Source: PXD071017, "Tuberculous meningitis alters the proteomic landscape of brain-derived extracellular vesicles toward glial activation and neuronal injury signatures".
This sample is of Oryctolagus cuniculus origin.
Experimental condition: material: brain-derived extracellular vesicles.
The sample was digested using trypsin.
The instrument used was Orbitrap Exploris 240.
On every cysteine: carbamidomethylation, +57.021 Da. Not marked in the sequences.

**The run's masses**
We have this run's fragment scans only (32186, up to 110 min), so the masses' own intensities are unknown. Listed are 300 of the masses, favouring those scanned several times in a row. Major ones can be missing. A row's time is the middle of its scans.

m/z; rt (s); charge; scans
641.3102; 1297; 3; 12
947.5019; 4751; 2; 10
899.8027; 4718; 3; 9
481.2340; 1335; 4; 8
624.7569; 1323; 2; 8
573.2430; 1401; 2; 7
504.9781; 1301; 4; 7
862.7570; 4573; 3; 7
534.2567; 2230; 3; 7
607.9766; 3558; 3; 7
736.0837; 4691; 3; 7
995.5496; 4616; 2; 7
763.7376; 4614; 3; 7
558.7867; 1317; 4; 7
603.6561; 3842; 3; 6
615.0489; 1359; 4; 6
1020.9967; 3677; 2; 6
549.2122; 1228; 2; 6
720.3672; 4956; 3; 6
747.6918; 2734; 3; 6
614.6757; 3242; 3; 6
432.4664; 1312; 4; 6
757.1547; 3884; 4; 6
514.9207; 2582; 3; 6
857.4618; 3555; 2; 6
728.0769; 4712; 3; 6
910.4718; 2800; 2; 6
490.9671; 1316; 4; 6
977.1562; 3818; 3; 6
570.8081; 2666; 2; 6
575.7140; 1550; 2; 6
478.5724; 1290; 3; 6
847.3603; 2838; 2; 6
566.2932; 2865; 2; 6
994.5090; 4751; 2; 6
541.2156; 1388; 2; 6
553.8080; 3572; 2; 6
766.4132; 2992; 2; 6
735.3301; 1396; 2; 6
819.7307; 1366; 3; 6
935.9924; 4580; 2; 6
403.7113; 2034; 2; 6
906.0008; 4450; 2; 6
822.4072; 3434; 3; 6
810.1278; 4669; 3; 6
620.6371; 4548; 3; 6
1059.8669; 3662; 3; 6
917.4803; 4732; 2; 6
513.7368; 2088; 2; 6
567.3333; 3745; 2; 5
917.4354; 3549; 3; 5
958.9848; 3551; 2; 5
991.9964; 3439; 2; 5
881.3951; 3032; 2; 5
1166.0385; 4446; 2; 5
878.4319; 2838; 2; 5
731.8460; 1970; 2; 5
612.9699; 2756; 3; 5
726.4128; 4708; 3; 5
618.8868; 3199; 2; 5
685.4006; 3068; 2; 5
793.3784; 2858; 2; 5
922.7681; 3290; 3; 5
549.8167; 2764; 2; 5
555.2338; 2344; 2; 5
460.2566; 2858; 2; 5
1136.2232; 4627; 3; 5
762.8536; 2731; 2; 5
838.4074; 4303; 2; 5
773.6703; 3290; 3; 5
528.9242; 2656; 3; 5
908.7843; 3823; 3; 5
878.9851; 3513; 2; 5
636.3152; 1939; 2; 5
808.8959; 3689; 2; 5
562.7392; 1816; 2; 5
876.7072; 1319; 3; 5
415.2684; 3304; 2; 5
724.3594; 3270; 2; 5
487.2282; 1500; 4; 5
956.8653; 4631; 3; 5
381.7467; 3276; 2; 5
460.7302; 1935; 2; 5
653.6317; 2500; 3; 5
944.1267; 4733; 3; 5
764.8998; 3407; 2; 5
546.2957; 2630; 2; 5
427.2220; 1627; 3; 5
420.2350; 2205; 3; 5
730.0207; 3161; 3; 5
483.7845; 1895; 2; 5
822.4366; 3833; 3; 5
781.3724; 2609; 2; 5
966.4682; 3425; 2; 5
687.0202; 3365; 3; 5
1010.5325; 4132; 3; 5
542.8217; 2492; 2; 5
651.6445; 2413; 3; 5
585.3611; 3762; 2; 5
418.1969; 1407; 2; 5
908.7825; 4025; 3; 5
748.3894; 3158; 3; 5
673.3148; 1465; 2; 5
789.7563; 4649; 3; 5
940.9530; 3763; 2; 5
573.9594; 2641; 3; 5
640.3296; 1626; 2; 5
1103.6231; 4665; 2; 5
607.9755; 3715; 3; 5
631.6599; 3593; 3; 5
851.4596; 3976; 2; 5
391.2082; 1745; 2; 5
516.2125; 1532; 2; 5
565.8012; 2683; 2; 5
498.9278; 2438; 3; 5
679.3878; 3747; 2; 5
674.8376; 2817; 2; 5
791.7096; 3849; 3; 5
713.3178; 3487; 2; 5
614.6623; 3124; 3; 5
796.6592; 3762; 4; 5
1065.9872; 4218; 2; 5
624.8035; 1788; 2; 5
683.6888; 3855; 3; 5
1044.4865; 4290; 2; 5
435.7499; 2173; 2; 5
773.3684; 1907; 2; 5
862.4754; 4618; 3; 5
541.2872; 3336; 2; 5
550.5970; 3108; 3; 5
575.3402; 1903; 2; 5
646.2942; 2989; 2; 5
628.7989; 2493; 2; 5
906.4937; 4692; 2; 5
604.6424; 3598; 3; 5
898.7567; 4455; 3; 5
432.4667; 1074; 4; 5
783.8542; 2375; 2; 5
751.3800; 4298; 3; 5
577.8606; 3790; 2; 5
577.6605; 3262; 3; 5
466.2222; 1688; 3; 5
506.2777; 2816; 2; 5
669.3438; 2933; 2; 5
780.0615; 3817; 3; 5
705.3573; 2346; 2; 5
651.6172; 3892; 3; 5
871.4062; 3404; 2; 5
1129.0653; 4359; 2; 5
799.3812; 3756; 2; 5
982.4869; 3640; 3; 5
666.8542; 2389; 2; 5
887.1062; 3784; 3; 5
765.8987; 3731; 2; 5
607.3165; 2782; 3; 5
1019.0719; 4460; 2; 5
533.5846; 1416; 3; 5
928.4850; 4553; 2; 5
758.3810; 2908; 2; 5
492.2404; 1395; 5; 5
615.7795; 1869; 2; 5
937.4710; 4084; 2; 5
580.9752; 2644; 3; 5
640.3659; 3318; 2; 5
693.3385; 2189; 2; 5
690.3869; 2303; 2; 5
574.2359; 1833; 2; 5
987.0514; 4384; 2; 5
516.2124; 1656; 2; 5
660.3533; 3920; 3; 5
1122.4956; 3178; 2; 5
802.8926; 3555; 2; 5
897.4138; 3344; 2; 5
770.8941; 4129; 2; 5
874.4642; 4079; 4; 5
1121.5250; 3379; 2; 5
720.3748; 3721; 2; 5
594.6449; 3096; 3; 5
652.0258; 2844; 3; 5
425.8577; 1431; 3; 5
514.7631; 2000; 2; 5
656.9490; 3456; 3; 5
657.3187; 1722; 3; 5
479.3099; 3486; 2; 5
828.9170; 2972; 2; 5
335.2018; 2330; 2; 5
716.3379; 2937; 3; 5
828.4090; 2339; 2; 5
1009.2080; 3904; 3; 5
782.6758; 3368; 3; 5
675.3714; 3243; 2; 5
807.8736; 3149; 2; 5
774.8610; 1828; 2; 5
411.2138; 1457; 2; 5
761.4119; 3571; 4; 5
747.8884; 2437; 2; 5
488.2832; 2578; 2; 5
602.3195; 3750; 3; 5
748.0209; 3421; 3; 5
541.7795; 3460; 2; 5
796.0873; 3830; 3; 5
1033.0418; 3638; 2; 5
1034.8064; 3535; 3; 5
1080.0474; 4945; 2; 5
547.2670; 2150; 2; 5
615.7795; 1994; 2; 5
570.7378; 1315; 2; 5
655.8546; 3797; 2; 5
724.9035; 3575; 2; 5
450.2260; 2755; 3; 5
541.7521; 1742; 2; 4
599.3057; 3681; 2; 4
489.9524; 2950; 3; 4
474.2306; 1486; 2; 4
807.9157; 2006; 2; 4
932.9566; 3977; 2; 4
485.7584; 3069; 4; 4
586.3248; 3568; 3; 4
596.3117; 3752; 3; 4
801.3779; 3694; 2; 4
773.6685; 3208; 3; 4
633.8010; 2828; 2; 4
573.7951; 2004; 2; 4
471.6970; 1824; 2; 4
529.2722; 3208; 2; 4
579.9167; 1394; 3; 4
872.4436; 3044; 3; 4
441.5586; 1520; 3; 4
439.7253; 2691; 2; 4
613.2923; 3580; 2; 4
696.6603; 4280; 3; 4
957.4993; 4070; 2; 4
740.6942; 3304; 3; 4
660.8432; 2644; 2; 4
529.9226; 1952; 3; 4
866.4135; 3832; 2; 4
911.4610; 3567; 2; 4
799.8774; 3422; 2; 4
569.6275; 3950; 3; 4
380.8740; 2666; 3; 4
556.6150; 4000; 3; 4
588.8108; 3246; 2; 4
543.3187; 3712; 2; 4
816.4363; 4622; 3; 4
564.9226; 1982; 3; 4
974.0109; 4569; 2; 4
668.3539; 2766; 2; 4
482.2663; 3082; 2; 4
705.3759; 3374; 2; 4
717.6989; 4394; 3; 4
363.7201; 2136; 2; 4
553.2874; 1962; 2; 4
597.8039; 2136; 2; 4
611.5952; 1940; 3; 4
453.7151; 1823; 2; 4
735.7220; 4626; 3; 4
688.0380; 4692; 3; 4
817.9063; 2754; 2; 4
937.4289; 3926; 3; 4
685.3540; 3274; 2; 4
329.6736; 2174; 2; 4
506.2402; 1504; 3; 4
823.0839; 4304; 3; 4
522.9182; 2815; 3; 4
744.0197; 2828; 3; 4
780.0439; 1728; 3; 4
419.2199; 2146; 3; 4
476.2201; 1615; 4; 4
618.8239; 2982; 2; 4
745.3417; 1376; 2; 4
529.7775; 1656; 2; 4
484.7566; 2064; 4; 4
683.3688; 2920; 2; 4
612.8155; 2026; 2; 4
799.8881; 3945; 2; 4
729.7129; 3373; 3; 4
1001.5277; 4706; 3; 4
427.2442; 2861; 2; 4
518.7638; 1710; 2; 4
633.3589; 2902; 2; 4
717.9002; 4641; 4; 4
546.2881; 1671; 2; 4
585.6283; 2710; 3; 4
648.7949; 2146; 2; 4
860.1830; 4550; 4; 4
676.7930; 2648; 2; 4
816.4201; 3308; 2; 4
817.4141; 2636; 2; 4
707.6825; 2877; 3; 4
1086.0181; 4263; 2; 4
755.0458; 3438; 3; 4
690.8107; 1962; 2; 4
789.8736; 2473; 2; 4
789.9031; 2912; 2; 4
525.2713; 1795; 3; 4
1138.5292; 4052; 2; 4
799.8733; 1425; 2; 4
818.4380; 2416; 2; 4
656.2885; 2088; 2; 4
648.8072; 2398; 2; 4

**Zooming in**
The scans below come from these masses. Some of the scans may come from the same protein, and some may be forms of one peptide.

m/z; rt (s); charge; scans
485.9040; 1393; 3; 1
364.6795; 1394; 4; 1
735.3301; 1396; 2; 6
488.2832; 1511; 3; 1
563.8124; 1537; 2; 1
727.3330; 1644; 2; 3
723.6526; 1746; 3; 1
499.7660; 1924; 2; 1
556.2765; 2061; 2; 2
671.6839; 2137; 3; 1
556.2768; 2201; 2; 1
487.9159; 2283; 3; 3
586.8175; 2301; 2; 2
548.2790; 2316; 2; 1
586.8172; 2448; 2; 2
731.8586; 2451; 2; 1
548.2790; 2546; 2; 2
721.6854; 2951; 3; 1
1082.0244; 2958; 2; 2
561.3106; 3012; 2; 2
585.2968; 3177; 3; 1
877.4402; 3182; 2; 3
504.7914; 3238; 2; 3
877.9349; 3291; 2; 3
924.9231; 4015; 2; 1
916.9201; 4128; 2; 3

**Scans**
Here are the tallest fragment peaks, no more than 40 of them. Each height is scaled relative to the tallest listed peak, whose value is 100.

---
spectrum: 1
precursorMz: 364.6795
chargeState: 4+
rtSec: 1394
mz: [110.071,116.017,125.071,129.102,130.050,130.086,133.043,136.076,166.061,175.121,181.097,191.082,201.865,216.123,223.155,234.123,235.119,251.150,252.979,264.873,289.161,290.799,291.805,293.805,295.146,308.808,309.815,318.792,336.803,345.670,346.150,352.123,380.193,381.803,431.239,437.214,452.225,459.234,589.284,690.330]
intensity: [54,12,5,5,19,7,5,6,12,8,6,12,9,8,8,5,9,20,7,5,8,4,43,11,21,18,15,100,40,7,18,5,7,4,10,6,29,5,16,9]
Likeliest peptide: EPHISTTTHYNR
Probability correct: 0.90
Other contenders: none
Interpreted peaks: H immonium at 110.071, Y immonium at 136.076, y1 at 175.121, y2 at 289.161, y4++ at 295.146, y5++ at 345.670, b3-H2O at 346.150, y3 at 452.225, b4-H2O at 459.234, y4 at 589.284, y5 at 690.330

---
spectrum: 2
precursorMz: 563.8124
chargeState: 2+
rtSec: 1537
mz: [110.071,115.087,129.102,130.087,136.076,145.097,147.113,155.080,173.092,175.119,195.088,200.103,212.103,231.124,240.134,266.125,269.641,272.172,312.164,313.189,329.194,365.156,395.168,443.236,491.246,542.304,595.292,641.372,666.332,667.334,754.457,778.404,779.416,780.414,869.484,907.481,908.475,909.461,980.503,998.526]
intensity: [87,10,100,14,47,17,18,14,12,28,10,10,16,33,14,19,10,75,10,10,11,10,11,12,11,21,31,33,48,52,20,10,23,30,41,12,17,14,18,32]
Likeliest peptide: KEDIVVNPGR
Probability correct: 0.99
Other contenders: none
Interpreted peaks: y1 at 175.119, b2-H2O at 240.134, y3-NH3 at 312.164, VVN internal at 313.189, y3 at 329.194, y4 at 443.236, y5 at 542.304, y6 at 641.372, y7 at 754.457, y8 at 869.484, y9 at 998.526

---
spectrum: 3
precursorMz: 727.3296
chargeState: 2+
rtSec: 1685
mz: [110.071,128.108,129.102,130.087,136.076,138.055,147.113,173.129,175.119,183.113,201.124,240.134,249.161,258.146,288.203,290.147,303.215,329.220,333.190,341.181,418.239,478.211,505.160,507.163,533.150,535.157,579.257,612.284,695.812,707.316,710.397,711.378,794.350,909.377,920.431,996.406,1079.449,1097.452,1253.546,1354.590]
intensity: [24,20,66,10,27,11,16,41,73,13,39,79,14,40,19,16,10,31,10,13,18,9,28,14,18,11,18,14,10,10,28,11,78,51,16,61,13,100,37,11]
Likeliest peptide: VTGVTSDSQTGMDR
Probability correct: 0.99
Other contenders: none
Interpreted peaks: a2 at 173.129, y1 at 175.119, b2-H2O at 183.113, b2 at 201.124, b3-H2O at 240.134, b3 at 258.146, y2 at 290.147, y4 at 478.211, y5 at 579.257, y6 at 707.316, y7 at 794.350, y8 at 909.377, y9 at 996.406, y10-H2O at 1079.449, y10 at 1097.452, y12 at 1253.546, y13 at 1354.590

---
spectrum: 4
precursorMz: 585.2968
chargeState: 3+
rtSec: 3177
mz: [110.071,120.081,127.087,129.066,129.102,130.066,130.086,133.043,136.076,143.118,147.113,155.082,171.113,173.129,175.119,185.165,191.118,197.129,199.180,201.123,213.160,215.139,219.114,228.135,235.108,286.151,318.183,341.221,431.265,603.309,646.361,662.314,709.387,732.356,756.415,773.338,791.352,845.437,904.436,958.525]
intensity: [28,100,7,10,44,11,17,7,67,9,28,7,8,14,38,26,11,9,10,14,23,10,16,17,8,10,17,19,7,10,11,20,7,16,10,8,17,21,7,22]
Likeliest peptide: FAVLYQQLEGNDQTK
Probability correct: 0.99
Other contenders: none
Interpreted peaks: F immonium at 120.081, y1-H2O at 129.102, y1-NH3 at 130.086, Y immonium at 136.076, AV-CO internal at 143.118, y1 at 147.113, AV internal at 171.113, a2 at 191.118, b2 at 219.114, b3 at 318.183, b4 at 431.265, y6 at 662.314, y7-H2O at 773.338, y7 at 791.352, y8 at 904.436
Likely also present: LVILEGELER (2+), giving y1 at 175.119, b2 at 213.160, y5 at 603.309, y6 at 732.356, y7 at 845.437, y8 at 958.525

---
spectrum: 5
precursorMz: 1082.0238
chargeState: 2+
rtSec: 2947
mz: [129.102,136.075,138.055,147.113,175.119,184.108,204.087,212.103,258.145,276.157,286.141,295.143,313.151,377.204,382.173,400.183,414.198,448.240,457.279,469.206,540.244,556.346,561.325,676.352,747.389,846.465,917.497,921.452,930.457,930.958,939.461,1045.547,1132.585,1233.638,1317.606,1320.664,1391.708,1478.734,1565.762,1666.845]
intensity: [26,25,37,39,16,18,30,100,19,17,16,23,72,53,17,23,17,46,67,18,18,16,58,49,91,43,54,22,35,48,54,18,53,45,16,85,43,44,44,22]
Likeliest peptide: GDIPNTSSASTSQAVADLATEK
Probability correct: 0.98
Other contenders: none
Interpreted peaks: y1-H2O at 129.102, y1 at 147.113, PN-CO internal at 184.108, PN internal at 212.103, a3 at 258.145, y2 at 276.157, b3 at 286.141, PNT-H2O internal at 295.143, PNT internal at 313.151, y3 at 377.204, PNTS internal at 400.183, y4 at 448.240, y5 at 561.325, y6 at 676.352, y7 at 747.389, y8 at 846.465, y9 at 917.497, y19-H2O++ at 930.457, y19-NH3++ at 930.958, y19++ at 939.461, y10 at 1045.547, y11 at 1132.585, y12 at 1233.638, b14 at 1317.606, y13 at 1320.664, y14 at 1391.708, y15 at 1478.734, y16 at 1565.762

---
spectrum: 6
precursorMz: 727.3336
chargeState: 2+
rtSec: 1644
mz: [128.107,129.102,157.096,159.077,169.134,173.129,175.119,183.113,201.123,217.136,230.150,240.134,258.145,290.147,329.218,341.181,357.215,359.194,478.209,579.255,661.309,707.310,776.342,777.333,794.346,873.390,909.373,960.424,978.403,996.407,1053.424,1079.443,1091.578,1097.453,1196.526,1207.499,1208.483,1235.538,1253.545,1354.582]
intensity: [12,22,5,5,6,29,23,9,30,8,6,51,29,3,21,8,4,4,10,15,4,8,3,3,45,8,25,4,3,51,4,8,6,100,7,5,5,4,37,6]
The same precursor as scan 3. Shared peaks include that scan's y5, y6, y7, y8, y9, y10, y12 and y13.
Likeliest peptide: VTGVTSDSQTGMDR
Probability correct: 0.99
Other contenders: none
Interpreted peaks: GV-CO internal at 129.102, GV internal at 157.096, TG internal at 159.077, a2 at 173.129, y1 at 175.119, b2-H2O at 183.113, b2 at 201.123, a3 at 230.150, b3-H2O at 240.134, b3 at 258.145, y2 at 290.147, a4 at 329.218, b4 at 357.215, TGVT internal at 359.194, y4 at 478.209, y5 at 579.255, y6 at 707.310, y7-H2O at 776.342, y7 at 794.346, y8 at 909.373, y9-H2O at 978.403, y9 at 996.407, y10-H2O at 1079.443, y10 at 1097.453, y11 at 1196.526, y12-H2O at 1235.538, y12 at 1253.545, y13 at 1354.582

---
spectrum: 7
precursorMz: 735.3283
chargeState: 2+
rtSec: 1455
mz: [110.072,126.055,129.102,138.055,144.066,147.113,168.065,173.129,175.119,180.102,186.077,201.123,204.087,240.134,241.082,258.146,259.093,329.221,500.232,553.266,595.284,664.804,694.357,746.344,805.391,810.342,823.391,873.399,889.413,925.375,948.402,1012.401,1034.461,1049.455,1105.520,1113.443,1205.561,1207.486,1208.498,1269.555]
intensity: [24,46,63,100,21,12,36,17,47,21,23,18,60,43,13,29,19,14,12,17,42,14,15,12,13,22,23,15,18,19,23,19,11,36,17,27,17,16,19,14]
Compared with scan 6, this peptide measures about 15.99 Da heavier. Recurring here: scan 6's b2, b3 and y1. Moved by the same mass: that scan's y7 to 810.342, y8 to 925.375, y9 to 1012.401, y10 to 1113.443, y12 to 1269.555.
Likeliest peptide: VTGVTSDSQTGM[+15.9949]DR
Probability correct: 0.99
Other contenders: none
Interpreted peaks: a2 at 173.129, y1 at 175.119, b2 at 201.123, b3-H2O at 240.134, b3 at 258.146, y7-CH4SO at 746.344, y7 at 810.342, y8 at 925.375, y9-CH4SO at 948.402, y9 at 1012.401, y10-CH4SO at 1049.455, y10 at 1113.443, y12 at 1269.555

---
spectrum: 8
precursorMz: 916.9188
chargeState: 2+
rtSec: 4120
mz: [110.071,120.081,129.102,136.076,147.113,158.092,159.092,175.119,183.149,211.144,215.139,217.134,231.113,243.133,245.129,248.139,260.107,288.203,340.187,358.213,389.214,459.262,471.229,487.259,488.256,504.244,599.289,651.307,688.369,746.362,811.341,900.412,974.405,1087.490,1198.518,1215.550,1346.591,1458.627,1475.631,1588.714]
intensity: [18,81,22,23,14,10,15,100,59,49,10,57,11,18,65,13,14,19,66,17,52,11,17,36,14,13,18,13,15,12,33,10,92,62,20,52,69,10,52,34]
Likeliest peptide: FPLEMQIYCFDVDR
Probability correct: 0.99
Other contenders: none
Interpreted peaks: F immonium at 120.081, Y immonium at 136.076, y1-NH3 at 158.092, y1 at 175.119, PL-CO internal at 183.149, PL internal at 211.144, LE-CO internal at 215.139, a2 at 217.134, LE internal at 243.133, b2 at 245.129, MQ internal at 260.107, PLE internal at 340.187, b3 at 358.213, y3 at 389.214, a4 at 459.262, PLEM internal at 471.229, b4 at 487.259, y4 at 504.244, PLEMQ internal at 599.289, y5 at 651.307, b6 at 746.362, y6 at 811.341, y7 at 974.405, y8 at 1087.490, y9-NH3 at 1198.518, y9 at 1215.550, y10 at 1346.591, y11 at 1475.631, y12 at 1588.714

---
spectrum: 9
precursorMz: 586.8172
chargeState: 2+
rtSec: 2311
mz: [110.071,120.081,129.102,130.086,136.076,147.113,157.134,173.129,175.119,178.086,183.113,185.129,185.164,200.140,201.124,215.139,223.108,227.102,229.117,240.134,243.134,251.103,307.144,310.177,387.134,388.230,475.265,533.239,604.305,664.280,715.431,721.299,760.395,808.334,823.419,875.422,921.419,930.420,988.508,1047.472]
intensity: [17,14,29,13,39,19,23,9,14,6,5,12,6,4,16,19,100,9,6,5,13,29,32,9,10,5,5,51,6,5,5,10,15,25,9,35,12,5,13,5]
Likeliest peptide: AIIDGVENVSR
Probability correct: 0.99
Other contenders: none
Interpreted peaks: a2 at 157.134, y1 at 175.119, b2 at 185.129, y4 at 475.265, y5 at 604.305, y7 at 760.395, y8 at 875.422, y9 at 988.508
Likely also present: SYLSGMPECK (2+), giving y1 at 147.113, b2 at 251.103, y2 at 307.144, y4 at 533.239, y5 at 664.280, y6 at 721.299, y7 at 808.334, y8 at 921.419

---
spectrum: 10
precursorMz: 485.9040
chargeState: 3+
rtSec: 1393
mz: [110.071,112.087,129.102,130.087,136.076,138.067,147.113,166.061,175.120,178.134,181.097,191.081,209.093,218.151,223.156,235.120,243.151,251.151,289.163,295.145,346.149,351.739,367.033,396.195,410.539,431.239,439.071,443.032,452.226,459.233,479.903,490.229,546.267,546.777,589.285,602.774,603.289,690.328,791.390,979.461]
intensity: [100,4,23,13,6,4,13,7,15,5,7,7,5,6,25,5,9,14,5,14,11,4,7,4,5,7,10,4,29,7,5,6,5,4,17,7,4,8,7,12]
Same neutral mass as scan 1, in a different charge state and at about the same time. The peaks in common include that scan's y1, y2, y3, y4, y4++ and y5.
Likeliest peptide: EPHISTTTHYNR
Probability correct: 0.99
Other contenders: none
Interpreted peaks: H immonium at 110.071, R-NH3 immonium at 112.087, Y immonium at 136.076, y1 at 175.120, b2-H2O at 209.093, HI-CO internal at 223.156, PH internal at 235.120, HI internal at 251.151, y2 at 289.163, y4++ at 295.145, b3-H2O at 346.149, y6++ at 396.195, y10+++ at 410.539, y3 at 452.226, b4-H2O at 459.233, precursor-H2O+++ at 479.903, y8++ at 490.229, b5-H2O at 546.267, y9++ at 546.777, y4 at 589.285, y5 at 690.328, y6 at 791.390, y8 at 979.461

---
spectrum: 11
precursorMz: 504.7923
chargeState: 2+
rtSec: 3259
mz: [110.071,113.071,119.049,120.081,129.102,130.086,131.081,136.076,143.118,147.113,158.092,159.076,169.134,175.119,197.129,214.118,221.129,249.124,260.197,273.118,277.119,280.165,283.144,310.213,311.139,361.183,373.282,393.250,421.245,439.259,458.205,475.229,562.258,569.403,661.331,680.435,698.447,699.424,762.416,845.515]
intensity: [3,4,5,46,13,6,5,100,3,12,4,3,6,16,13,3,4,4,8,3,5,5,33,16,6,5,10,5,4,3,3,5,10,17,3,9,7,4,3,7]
Likeliest peptide: YFEPVLLK
Probability correct: 0.99
Other contenders: none
Interpreted peaks: F immonium at 120.081, y1-H2O at 129.102, y1-NH3 at 130.086, Y immonium at 136.076, y1 at 147.113, PV-CO internal at 169.134, PV internal at 197.129, FE-CO internal at 249.124, y2 at 260.197, FE internal at 277.119, a2 at 283.144, PVL internal at 310.213, b2 at 311.139, y3 at 373.282, EPVL internal at 439.259, y5 at 569.403, y6-H2O at 680.435, y6 at 698.447, y7 at 845.515

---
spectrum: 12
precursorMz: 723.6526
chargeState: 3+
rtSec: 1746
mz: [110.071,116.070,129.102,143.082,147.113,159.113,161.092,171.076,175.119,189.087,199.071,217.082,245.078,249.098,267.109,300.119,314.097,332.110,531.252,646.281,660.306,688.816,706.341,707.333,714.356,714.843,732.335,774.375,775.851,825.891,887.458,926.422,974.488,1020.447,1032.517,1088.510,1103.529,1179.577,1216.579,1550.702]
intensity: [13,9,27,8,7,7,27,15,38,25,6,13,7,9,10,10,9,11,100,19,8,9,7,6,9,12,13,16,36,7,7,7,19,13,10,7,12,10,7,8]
Likeliest peptide: TSEDSVSSGSEESLKDPSGDR
Probability correct: 0.99
Other contenders: none
Interpreted peaks: a2 at 161.092, b2-H2O at 171.076, y1 at 175.119, b2 at 189.087, SE-H2O internal at 199.071, SE internal at 217.082, ED internal at 245.078, b3-H2O at 300.119, SED-H2O internal at 314.097, SED internal at 332.110, y5 at 531.252, y6 at 646.281, y12++ at 660.306, y13++ at 688.816, y14++ at 732.335, y7 at 774.375, y15++ at 775.851, y8 at 887.458, y18++ at 926.422, y9 at 974.488, y10 at 1103.529, y15 at 1550.702

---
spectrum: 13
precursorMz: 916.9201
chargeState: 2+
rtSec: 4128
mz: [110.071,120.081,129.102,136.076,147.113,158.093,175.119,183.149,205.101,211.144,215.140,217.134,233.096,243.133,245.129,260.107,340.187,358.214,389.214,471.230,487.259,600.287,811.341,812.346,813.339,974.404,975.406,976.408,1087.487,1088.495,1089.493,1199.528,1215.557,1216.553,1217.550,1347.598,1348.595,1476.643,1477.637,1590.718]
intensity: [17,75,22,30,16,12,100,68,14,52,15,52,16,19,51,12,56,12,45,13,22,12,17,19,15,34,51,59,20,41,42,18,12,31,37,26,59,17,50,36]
The same precursor as scan 8 and at about the same time. Shared peaks include scan 8's b3, b4, y1, y3, y6, y7, y8 and y9.
Likeliest peptide: FPLEMQIYCFDVDR
Probability correct: 0.99
Other contenders: none
Interpreted peaks: F immonium at 120.081, Y immonium at 136.076, y1-NH3 at 158.093, y1 at 175.119, a2 at 217.134, b2 at 245.129, PLE internal at 340.187, b3 at 358.214, y3 at 389.214, PLEM internal at 471.230, b4 at 487.259, b5-H2O at 600.287, y6 at 811.341, y7 at 974.404, y8 at 1087.487, y9 at 1215.557

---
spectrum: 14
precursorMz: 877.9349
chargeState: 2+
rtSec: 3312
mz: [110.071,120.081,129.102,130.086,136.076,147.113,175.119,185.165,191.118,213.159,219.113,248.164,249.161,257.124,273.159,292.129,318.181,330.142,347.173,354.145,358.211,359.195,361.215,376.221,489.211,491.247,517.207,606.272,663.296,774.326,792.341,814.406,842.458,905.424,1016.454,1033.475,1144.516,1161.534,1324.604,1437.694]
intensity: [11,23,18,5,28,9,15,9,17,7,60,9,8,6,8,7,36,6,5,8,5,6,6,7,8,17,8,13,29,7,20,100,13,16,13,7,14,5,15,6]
Relative to scan 4, the neutral mass is about 0.99 Da heavier. Shared peaks include scan 4's b2, b3 and y1. Moved by the same mass: scan 4's y6 to 663.296, y7 to 792.341, y8 to 905.424.
Likeliest peptide: FAVLYQQLEGN[+0.9840]DQTK
Probability correct: 0.99
Other contenders: none
Interpreted peaks: F immonium at 120.081, y1-H2O at 129.102, y1-NH3 at 130.086, Y immonium at 136.076, y1 at 147.113, VL-CO internal at 185.165, a2 at 191.118, VL internal at 213.159, b2 at 219.113, y2 at 248.164, QQ internal at 257.124, YQ internal at 292.129, b3 at 318.181, y3-H2O at 358.211, y3-NH3 at 359.195, y3 at 376.221, y4 at 491.247, y5 at 606.272, y6 at 663.296, y7-H2O at 774.326, y7 at 792.341, y8 at 905.424, y9-NH3 at 1016.454, y9 at 1033.475, y10-NH3 at 1144.516, y10 at 1161.534, y11 at 1324.604, y12 at 1437.694

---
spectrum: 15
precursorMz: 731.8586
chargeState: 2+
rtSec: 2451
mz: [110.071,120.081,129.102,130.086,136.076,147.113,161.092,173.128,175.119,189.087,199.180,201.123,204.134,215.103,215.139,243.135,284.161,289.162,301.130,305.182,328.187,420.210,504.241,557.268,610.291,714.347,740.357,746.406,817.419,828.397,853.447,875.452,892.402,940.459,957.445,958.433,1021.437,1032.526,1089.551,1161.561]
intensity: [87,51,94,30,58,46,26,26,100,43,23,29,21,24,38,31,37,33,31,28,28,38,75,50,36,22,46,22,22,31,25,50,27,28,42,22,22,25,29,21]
Likeliest peptide: TSLENTFIHN[+0.9840]TGK
Probability correct: 0.99
Other contenders: none
Interpreted peaks: H immonium at 110.071, F immonium at 120.081, y1-H2O at 129.102, y1-NH3 at 130.086, y1 at 147.113, a2 at 161.092, b2 at 189.087, y2 at 204.134, b3-H2O at 284.161, y3 at 305.182, y4 at 420.210, y5 at 557.268, y7 at 817.419, y10 at 1161.561

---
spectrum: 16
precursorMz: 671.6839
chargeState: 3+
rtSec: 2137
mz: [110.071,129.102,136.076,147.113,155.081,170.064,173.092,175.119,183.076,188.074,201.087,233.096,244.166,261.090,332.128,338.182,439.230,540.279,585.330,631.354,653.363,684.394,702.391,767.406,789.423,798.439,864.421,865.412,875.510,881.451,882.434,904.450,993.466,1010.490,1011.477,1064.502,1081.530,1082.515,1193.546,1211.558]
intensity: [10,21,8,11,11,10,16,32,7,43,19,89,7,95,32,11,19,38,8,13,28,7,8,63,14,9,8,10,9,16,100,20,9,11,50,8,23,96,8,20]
Likeliest peptide: KEDIVVNPGRDSATNQIR via the M+1 peak
Probability correct: 0.80
Other contenders: KEDIVVN[+0.9840]PGRDSATNQIR (0.10)
Deamidation and a 13C precursor both add about 1 Da.
Interpreted peaks (first sequence): y1 at 175.119, b5 at 585.330, y5 at 631.354, b6 at 684.394, y6 at 702.391, y7 at 789.423, b7 at 798.439, y8 at 904.450

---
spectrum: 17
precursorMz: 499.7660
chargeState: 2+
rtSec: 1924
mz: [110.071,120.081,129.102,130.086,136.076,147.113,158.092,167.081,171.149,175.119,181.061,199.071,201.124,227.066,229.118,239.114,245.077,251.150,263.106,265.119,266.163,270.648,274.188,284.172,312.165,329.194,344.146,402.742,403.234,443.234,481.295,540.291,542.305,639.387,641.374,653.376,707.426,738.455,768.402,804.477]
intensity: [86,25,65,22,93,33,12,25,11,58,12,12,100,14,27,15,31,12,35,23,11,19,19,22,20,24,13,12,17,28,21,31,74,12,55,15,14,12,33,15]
Against scan 2, the neutral mass is about 128.09 Da lighter. The peaks in common include that scan's y1, y3, y4, y5 and y6.
Likeliest peptide: EDIVVNPGR
Probability correct: 0.99
Other contenders: none
Interpreted peaks: y1-NH3 at 158.092, y1 at 175.119, b2-H2O at 227.066, b2 at 245.077, y3-NH3 at 312.165, y3 at 329.194, y4 at 443.234, y5 at 542.305, y6 at 641.374
Likely also present: DIDIHEVR (2+), giving b2 at 229.118, y2 at 274.188, b3 at 344.146, y3 at 403.234, y4 at 540.291, y5 at 653.376, y6 at 768.402

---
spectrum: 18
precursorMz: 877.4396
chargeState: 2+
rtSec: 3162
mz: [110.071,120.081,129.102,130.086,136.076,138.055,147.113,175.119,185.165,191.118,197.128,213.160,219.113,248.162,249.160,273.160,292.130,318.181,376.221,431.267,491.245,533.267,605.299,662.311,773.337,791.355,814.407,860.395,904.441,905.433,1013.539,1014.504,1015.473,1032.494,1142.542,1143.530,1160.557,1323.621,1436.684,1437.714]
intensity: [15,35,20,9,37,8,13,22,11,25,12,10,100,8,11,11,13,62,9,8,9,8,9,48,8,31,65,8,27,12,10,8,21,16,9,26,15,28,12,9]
Same neutral mass as scan 4, at another charge and at about the same time. Recurring here: scan 4's b2, b3, b4, y1, y6, y7 and y8.
Likeliest peptide: FAVLYQQLEGNDQTK
Probability correct: 0.99
Other contenders: none
Interpreted peaks: F immonium at 120.081, y1-H2O at 129.102, y1-NH3 at 130.086, Y immonium at 136.076, y1 at 147.113, VL-CO internal at 185.165, a2 at 191.118, VL internal at 213.160, b2 at 219.113, y2 at 248.162, YQ internal at 292.130, b3 at 318.181, y3 at 376.221, b4 at 431.267, y4 at 491.245, y6 at 662.311, y7-H2O at 773.337, y7 at 791.355, y8 at 904.441, y9-NH3 at 1015.473, y9 at 1032.494, y10-H2O at 1142.542, y10-NH3 at 1143.530, y10 at 1160.557, y11 at 1323.621

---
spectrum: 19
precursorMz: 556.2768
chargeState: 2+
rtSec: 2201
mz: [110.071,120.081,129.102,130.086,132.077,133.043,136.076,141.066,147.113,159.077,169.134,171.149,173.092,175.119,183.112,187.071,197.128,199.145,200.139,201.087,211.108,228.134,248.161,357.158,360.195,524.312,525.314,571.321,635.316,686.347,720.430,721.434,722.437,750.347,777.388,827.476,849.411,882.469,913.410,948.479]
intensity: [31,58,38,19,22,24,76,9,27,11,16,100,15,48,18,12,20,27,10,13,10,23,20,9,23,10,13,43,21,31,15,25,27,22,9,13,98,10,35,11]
Likeliest peptide: VVYDAM[+15.9949]IER
Probability correct: 0.99
Other contenders: none
Interpreted peaks: Y immonium at 136.076, a2 at 171.149, y1 at 175.119, b2 at 199.145, y5-CH4SO at 571.321, y5 at 635.316, y6-CH4SO at 686.347, y6 at 750.347, y7-CH4SO at 849.411, y7 at 913.410, y8-CH4SO at 948.479

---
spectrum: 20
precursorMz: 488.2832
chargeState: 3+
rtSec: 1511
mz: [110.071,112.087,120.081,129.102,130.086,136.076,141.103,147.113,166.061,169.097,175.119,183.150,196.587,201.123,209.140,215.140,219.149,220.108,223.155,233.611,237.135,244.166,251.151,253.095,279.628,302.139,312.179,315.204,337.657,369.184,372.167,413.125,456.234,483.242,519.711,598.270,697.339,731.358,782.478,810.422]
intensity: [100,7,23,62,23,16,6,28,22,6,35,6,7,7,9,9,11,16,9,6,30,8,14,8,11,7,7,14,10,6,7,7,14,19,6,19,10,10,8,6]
Likeliest peptide: RPDKSPPASVLPAK
Probability correct: 0.90
Other contenders: none
Interpreted peaks: R-NH3 immonium at 112.087, y1-H2O at 129.102, y1-NH3 at 130.086, y1 at 147.113, y2-NH3 at 201.123, b2-NH3 at 237.135, y3 at 315.204, b3 at 369.184, y8 at 782.478
Likely also present: VHLENM[+15.9949]GSHDIVDGNHR (4+), giving y1 at 175.119, y2 at 312.179, y4 at 483.242, y5 at 598.270, y6 at 697.339, y7 at 810.422

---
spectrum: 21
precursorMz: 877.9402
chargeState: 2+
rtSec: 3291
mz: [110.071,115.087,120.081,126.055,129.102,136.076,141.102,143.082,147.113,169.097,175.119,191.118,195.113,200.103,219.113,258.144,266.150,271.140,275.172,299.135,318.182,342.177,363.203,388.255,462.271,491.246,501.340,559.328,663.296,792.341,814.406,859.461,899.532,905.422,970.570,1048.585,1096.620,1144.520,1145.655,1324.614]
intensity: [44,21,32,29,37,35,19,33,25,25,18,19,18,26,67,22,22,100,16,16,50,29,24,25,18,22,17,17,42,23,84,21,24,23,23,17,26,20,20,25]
The same precursor as scan 14 and at about the same time. The peaks in common include scan 14's b2, b3, y1, y4, y6, y7, y8 and y11.
Likeliest peptide: FAVLYQQLEGN[+0.9840]DQTK
Probability correct: 0.85
Other contenders: none
Interpreted peaks: F immonium at 120.081, y1-H2O at 129.102, Y immonium at 136.076, y1 at 147.113, a2 at 191.118, b2 at 219.113, b3 at 318.182, y4 at 491.246, y6 at 663.296, y7 at 792.341, y8 at 905.422, y10-NH3 at 1144.520, y11 at 1324.614

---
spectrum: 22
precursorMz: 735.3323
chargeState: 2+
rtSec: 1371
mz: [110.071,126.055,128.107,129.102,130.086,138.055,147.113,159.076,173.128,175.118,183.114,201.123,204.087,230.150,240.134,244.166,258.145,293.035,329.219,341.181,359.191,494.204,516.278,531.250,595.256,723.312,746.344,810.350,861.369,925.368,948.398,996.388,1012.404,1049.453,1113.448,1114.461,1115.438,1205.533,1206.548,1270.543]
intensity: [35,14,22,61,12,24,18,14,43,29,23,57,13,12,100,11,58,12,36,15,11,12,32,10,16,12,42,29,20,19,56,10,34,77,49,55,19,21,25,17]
Same precursor as scan 7. The peaks in common include that scan's b2, b3, y1, y7, y8, y9 and y10.
Likeliest peptide: VTGVTSDSQTGM[+15.9949]DR
Probability correct: 0.99
Other contenders: none
Interpreted peaks: TG internal at 159.076, a2 at 173.128, y1 at 175.118, b2-H2O at 183.114, b2 at 201.123, a3 at 230.150, b3-H2O at 240.134, b3 at 258.145, TGVT internal at 359.191, y4 at 494.204, y5-CH4SO at 531.250, y5 at 595.256, y6 at 723.312, y7-CH4SO at 746.344, y7 at 810.350, y8-CH4SO at 861.369, y8 at 925.368, y9-CH4SO at 948.398, y9 at 1012.404, y10-CH4SO at 1049.453, y10 at 1113.448, y10 isotope at 1114.461, y12-CH4SO at 1205.533

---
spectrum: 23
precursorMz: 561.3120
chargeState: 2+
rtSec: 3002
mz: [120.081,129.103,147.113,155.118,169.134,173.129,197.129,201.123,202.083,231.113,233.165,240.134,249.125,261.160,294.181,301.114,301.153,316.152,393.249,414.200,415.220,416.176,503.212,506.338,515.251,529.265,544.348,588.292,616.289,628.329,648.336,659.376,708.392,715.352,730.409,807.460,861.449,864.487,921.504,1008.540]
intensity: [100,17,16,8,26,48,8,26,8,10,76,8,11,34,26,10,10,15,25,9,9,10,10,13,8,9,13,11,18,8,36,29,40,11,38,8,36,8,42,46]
Likeliest peptide: LSGGVSDIVFK
Probability correct: 0.99
Other contenders: none
Interpreted peaks: F immonium at 120.081, y1-H2O at 129.103, y1 at 147.113, a2 at 173.129, b2 at 201.123, SGG internal at 202.083, b3-H2O at 240.134, y2 at 294.181, SGGV internal at 301.153, SDI internal at 316.152, y3 at 393.249, VSDI internal at 415.220, y4 at 506.338, b7 at 616.289, y6 at 708.392, y7 at 807.460, y8 at 864.487, y9 at 921.504, y10 at 1008.540

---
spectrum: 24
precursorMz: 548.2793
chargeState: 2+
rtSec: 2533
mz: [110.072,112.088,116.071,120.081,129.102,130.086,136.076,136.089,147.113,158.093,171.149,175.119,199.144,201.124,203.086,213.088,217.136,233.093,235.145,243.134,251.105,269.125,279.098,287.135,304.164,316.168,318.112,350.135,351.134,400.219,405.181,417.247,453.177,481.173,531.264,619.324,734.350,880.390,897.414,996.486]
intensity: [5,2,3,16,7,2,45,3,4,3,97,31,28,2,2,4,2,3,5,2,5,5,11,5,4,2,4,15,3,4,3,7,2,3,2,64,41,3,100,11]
Against scan 19, this peptide measures about 15.99 Da lighter. Recurring here: scan 19's b2 and y1. Shifted by that mass: scan 19's y5 to 619.324, y6 to 734.350, y7 to 897.414.
Likeliest peptide: VVYDAMIER
Probability correct: 0.99
Other contenders: none
Interpreted peaks: R-NH3 immonium at 112.088, Y immonium at 136.076, y1-NH3 at 158.093, a2 at 171.149, y1 at 175.119, b2 at 199.144, AM internal at 203.086, IE internal at 243.134, YD-CO internal at 251.105, YD internal at 279.098, y2-NH3 at 287.135, y2 at 304.164, AMI internal at 316.168, DAM internal at 318.112, YDA internal at 350.135, y3-NH3 at 400.219, y3 at 417.247, YDAM internal at 481.173, y4-NH3 at 531.264, y5 at 619.324, y6 at 734.350, y7-NH3 at 880.390, y7 at 897.414, y8 at 996.486

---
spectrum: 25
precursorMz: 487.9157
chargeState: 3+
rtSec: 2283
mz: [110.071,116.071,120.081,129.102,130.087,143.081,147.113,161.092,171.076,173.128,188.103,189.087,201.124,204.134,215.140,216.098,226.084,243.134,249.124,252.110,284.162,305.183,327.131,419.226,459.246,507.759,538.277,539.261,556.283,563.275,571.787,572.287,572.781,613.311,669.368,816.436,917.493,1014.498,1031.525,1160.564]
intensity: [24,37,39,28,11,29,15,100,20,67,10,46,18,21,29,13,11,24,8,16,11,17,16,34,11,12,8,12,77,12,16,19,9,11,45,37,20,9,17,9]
Relative to scan 15, the neutral mass is about 0.98 Da lighter. The peaks in common include that scan's b2, y1, y2 and y3. Moved by the same mass: that scan's y4 to 419.226, y5 to 556.283, y7 to 816.436, y10 to 1160.564.
Likeliest peptide: TSLENTFIHNTGK
Probability correct: 0.99
Other contenders: none
Interpreted peaks: H immonium at 110.071, F immonium at 120.081, y1-H2O at 129.102, y1-NH3 at 130.087, y1 at 147.113, a2 at 161.092, b2-H2O at 171.076, SL-CO internal at 173.128, NT-CO internal at 188.103, b2 at 189.087, SL internal at 201.124, y2 at 204.134, LE-CO internal at 215.140, NT internal at 216.098, LE internal at 243.134, TF internal at 249.124, HN internal at 252.110, b3-H2O at 284.162, y3 at 305.183, y4 at 419.226, y8++ at 459.246, y9-NH3++ at 507.759, y5-H2O at 538.277, y5-NH3 at 539.261, y5 at 556.283, y10-H2O++ at 571.787, y10-H2O++ isotope at 572.287, y6 at 669.368, y7 at 816.436, y8 at 917.493, y9-NH3 at 1014.498, y9 at 1031.525, y10 at 1160.564

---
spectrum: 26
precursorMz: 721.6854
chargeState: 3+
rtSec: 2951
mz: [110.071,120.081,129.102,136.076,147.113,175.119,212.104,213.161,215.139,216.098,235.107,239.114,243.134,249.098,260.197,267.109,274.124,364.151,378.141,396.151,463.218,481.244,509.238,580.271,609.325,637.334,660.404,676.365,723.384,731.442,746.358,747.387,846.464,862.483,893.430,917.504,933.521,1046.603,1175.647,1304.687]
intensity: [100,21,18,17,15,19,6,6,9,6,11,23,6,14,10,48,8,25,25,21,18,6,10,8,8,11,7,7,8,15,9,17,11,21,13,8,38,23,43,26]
Same neutral mass as scan 5, in a different charge state and at about the same time. Recurring here: that scan's y1, y6, y7, y8 and y9.
Likeliest peptide: GDIPNTSSASTSQAVADLATEK
Probability correct: 0.60
Other contenders: none
Interpreted peaks: y1-H2O at 129.102, y1 at 147.113, b6-H2O at 580.271, y6 at 676.365, y7 at 747.387, y8 at 846.464, y9 at 917.504

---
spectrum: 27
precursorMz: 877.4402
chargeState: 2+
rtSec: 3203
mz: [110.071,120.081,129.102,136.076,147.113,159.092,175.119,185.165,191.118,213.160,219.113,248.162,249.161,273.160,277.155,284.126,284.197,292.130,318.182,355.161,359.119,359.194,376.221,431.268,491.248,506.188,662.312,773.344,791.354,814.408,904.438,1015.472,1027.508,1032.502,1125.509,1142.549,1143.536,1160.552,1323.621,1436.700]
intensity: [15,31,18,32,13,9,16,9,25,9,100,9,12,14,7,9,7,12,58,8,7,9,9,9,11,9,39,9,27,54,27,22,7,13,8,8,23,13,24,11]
Same precursor as scan 18. The peaks in common include scan 18's y3, y4, y6, y7, y8, y9, y10 and y11.
Likeliest peptide: FAVLYQQLEGNDQTK
Probability correct: 0.99
Other contenders: none
Interpreted peaks: F immonium at 120.081, y1-H2O at 129.102, Y immonium at 136.076, y1 at 147.113, VL-CO internal at 185.165, a2 at 191.118, VL internal at 213.160, b2 at 219.113, y2 at 248.162, LY-CO internal at 249.161, LY internal at 277.155, AVL internal at 284.197, YQ internal at 292.130, b3 at 318.182, y3-NH3 at 359.194, y3 at 376.221, b4 at 431.268, y4 at 491.248, y6 at 662.312, y7-H2O at 773.344, y7 at 791.354, y8 at 904.438, y9-NH3 at 1015.472, y9 at 1032.502, y10-H2O at 1142.549, y10-NH3 at 1143.536, y10 at 1160.552, y11 at 1323.621, y12 at 1436.700

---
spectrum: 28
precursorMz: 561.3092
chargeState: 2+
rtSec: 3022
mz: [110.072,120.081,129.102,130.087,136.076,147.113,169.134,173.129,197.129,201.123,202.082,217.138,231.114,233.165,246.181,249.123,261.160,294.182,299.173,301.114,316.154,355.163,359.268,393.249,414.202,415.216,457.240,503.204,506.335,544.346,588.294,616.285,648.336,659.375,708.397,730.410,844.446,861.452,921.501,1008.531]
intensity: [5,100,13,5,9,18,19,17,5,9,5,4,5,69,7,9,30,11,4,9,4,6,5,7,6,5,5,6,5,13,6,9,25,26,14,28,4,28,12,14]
Same precursor as scan 23 and at about the same time. The peaks in common include that scan's b7, y1, y2, y3, y4, y6, y9 and y10.
Likeliest peptide: LSGGVSDIVFK
Probability correct: 0.90
Other contenders: none
Interpreted peaks: F immonium at 120.081, y1-H2O at 129.102, y1-NH3 at 130.087, y1 at 147.113, a2 at 173.129, b2 at 201.123, SGG internal at 202.082, y2 at 294.182, y3 at 393.249, VSDI internal at 415.216, y4 at 506.335, b7 at 616.285, y6 at 708.397, y9 at 921.501, y10 at 1008.531

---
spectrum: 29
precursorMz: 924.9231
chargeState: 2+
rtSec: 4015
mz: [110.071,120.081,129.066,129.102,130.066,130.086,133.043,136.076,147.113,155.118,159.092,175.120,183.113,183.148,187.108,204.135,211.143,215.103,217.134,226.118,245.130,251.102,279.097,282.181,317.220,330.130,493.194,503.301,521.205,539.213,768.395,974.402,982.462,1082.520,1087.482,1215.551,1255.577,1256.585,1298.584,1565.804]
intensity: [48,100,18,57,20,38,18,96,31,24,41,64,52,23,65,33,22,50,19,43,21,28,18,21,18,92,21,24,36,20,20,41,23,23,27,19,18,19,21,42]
Relative to scan 13, the neutral mass is about 16.01 Da heavier. The peaks in common include that scan's b2, y1, y7, y8 and y9.
Likeliest peptide: FPLEM[+15.9949]QIYCFDVDR
Probability correct: 0.90
Other contenders: none
Interpreted peaks: F immonium at 120.081, C(cam) immonium at 133.043, Y immonium at 136.076, y1 at 175.120, a2 at 217.134, b2 at 245.130, DVD internal at 330.130, y7 at 974.402, y8 at 1087.482, y9 at 1215.551, y10-CH4SO at 1298.584

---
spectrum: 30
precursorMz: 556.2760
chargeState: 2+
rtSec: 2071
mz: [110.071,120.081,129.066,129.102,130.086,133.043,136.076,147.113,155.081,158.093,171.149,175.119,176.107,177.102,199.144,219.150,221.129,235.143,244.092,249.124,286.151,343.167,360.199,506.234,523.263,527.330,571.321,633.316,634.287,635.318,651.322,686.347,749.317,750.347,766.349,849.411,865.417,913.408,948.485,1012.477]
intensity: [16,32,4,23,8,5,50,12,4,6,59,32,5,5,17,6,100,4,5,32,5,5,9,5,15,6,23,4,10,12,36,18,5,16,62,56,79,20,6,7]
The same precursor as scan 19, but 2 min earlier. Recurring here: scan 19's b2, y1, y5, y6 and y7.
Likeliest peptide: VVYDAM[+15.9949]IER
Probability correct: 0.99
Other contenders: none
Interpreted peaks: Y immonium at 136.076, y1-NH3 at 158.093, a2 at 171.149, y1 at 175.119, b2 at 199.144, y2-H2O at 286.151, y5-CH4SO at 571.321, y5 at 635.318, y6-CH4SO at 686.347, y6 at 750.347, y7-CH4SO at 849.411, y7 at 913.408, y8-CH4SO at 948.485, y8 at 1012.477
Likely also present: TFVDQYGQR (2+), giving b2 at 249.124, y3 at 360.199, y4 at 523.263, y5 at 651.322, y6 at 766.349, y7 at 865.417

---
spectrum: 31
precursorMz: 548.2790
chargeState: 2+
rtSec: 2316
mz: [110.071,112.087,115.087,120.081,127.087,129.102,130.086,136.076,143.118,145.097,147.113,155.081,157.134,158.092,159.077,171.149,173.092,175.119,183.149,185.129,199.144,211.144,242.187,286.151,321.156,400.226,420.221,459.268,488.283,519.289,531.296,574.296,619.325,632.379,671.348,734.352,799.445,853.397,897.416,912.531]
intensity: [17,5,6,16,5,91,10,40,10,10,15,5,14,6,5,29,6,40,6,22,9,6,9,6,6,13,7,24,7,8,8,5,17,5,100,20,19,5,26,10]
Same precursor as scan 24, but 4 min earlier. The peaks in common include that scan's b2, y1, y5, y6 and y7.
Likeliest peptide: VVYDAMIER
Probability correct: 0.99
Other contenders: none
Interpreted peaks: R-NH3 immonium at 112.087, Y immonium at 136.076, y1-NH3 at 158.092, a2 at 171.149, y1 at 175.119, b2 at 199.144, y2-H2O at 286.151, y5 at 619.325, y6 at 734.352, y7 at 897.416

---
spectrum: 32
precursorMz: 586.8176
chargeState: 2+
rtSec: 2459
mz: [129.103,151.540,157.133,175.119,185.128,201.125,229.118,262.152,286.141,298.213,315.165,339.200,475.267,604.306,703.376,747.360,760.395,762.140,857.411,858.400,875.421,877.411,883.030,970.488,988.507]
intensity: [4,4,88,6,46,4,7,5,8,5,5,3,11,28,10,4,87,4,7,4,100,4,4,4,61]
Same precursor as scan 9, but 2 min later. The peaks in common include that scan's b2, y1, y4, y5, y7, y8 and y9.
Likeliest peptide: AIIDGVENVSR
Probability correct: 0.99
Other contenders: none
Interpreted peaks: a2 at 157.133, y1 at 175.119, b2 at 185.128, ID-CO internal at 201.125, ID internal at 229.118, y2 at 262.152, IDG internal at 286.141, b3 at 298.213, y4 at 475.267, y5 at 604.306, y6 at 703.376, y7 at 760.395, y8-H2O at 857.411, y8-NH3 at 858.400, y8 at 875.421, y9-H2O at 970.488, y9 at 988.507

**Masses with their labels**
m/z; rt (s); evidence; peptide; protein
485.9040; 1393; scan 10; EPHISTTTHYNR; PTPRZ1
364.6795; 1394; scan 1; EPHISTTTHYNR; PTPRZ1
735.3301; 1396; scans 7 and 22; VTGVTSDSQTGM[+15.9949]DR; PTPRZ1
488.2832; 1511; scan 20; RPDKSPPASVLPAK; PTPRZ1
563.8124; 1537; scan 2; KEDIVVNPGR; PTPRZ1
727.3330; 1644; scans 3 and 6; VTGVTSDSQTGMDR; PTPRZ1
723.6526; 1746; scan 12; TSEDSVSSGSEESLKDPSGDR; PTPRZ1
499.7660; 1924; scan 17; EDIVVNPGR; PTPRZ1
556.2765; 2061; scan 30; VVYDAM[+15.9949]IER; PTPRZ1
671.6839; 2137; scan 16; KEDIVVNPGRDSATNQIR via the M+1 peak (uncertain); PTPRZ1
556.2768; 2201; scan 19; VVYDAM[+15.9949]IER; PTPRZ1
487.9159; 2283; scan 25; TSLENTFIHNTGK; PTPRZ1
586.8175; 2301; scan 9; AIIDGVENVSR; PTPRZ1
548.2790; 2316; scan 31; VVYDAMIER; PTPRZ1
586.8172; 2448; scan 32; AIIDGVENVSR; PTPRZ1
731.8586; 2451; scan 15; TSLENTFIHN[+0.9840]TGK; PTPRZ1
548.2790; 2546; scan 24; VVYDAMIER; PTPRZ1
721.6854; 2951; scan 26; GDIPNTSSASTSQAVADLATEK (uncertain); PTPRZ1, if the peptide is right
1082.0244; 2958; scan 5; GDIPNTSSASTSQAVADLATEK; PTPRZ1
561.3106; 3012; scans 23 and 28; LSGGVSDIVFK; PTPRZ1
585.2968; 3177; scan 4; FAVLYQQLEGNDQTK; PTPRZ1
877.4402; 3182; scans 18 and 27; FAVLYQQLEGNDQTK; PTPRZ1
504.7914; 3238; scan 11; YFEPVLLK; PTPRZ1
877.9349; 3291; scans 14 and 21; FAVLYQQLEGN[+0.9840]DQTK; PTPRZ1
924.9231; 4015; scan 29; FPLEM[+15.9949]QIYCFDVDR; PTPRZ1
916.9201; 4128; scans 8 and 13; FPLEMQIYCFDVDR; PTPRZ1

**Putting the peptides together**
- Scans 1, 2, 3, 4, 5, 6, 7, 8, 9, 10, 11, 12, 13, 14, 15, 16, 17, 18, 19, 20, 21, 22, 23, 24, 25, 27, 28, 29, 30, 31 and 32: 15 peptides of Receptor-type tyrosine-protein phosphatase zeta (PTPRZ1, G1T4Z5). These scans cover residues 68-80, 92-102, 129-142, 175-185, 317-340, 415-432, 435-446, 470-491, 607-627, 1222-1229 and 1445-1472 of its 2272 residues. Scan 26 may belong here too.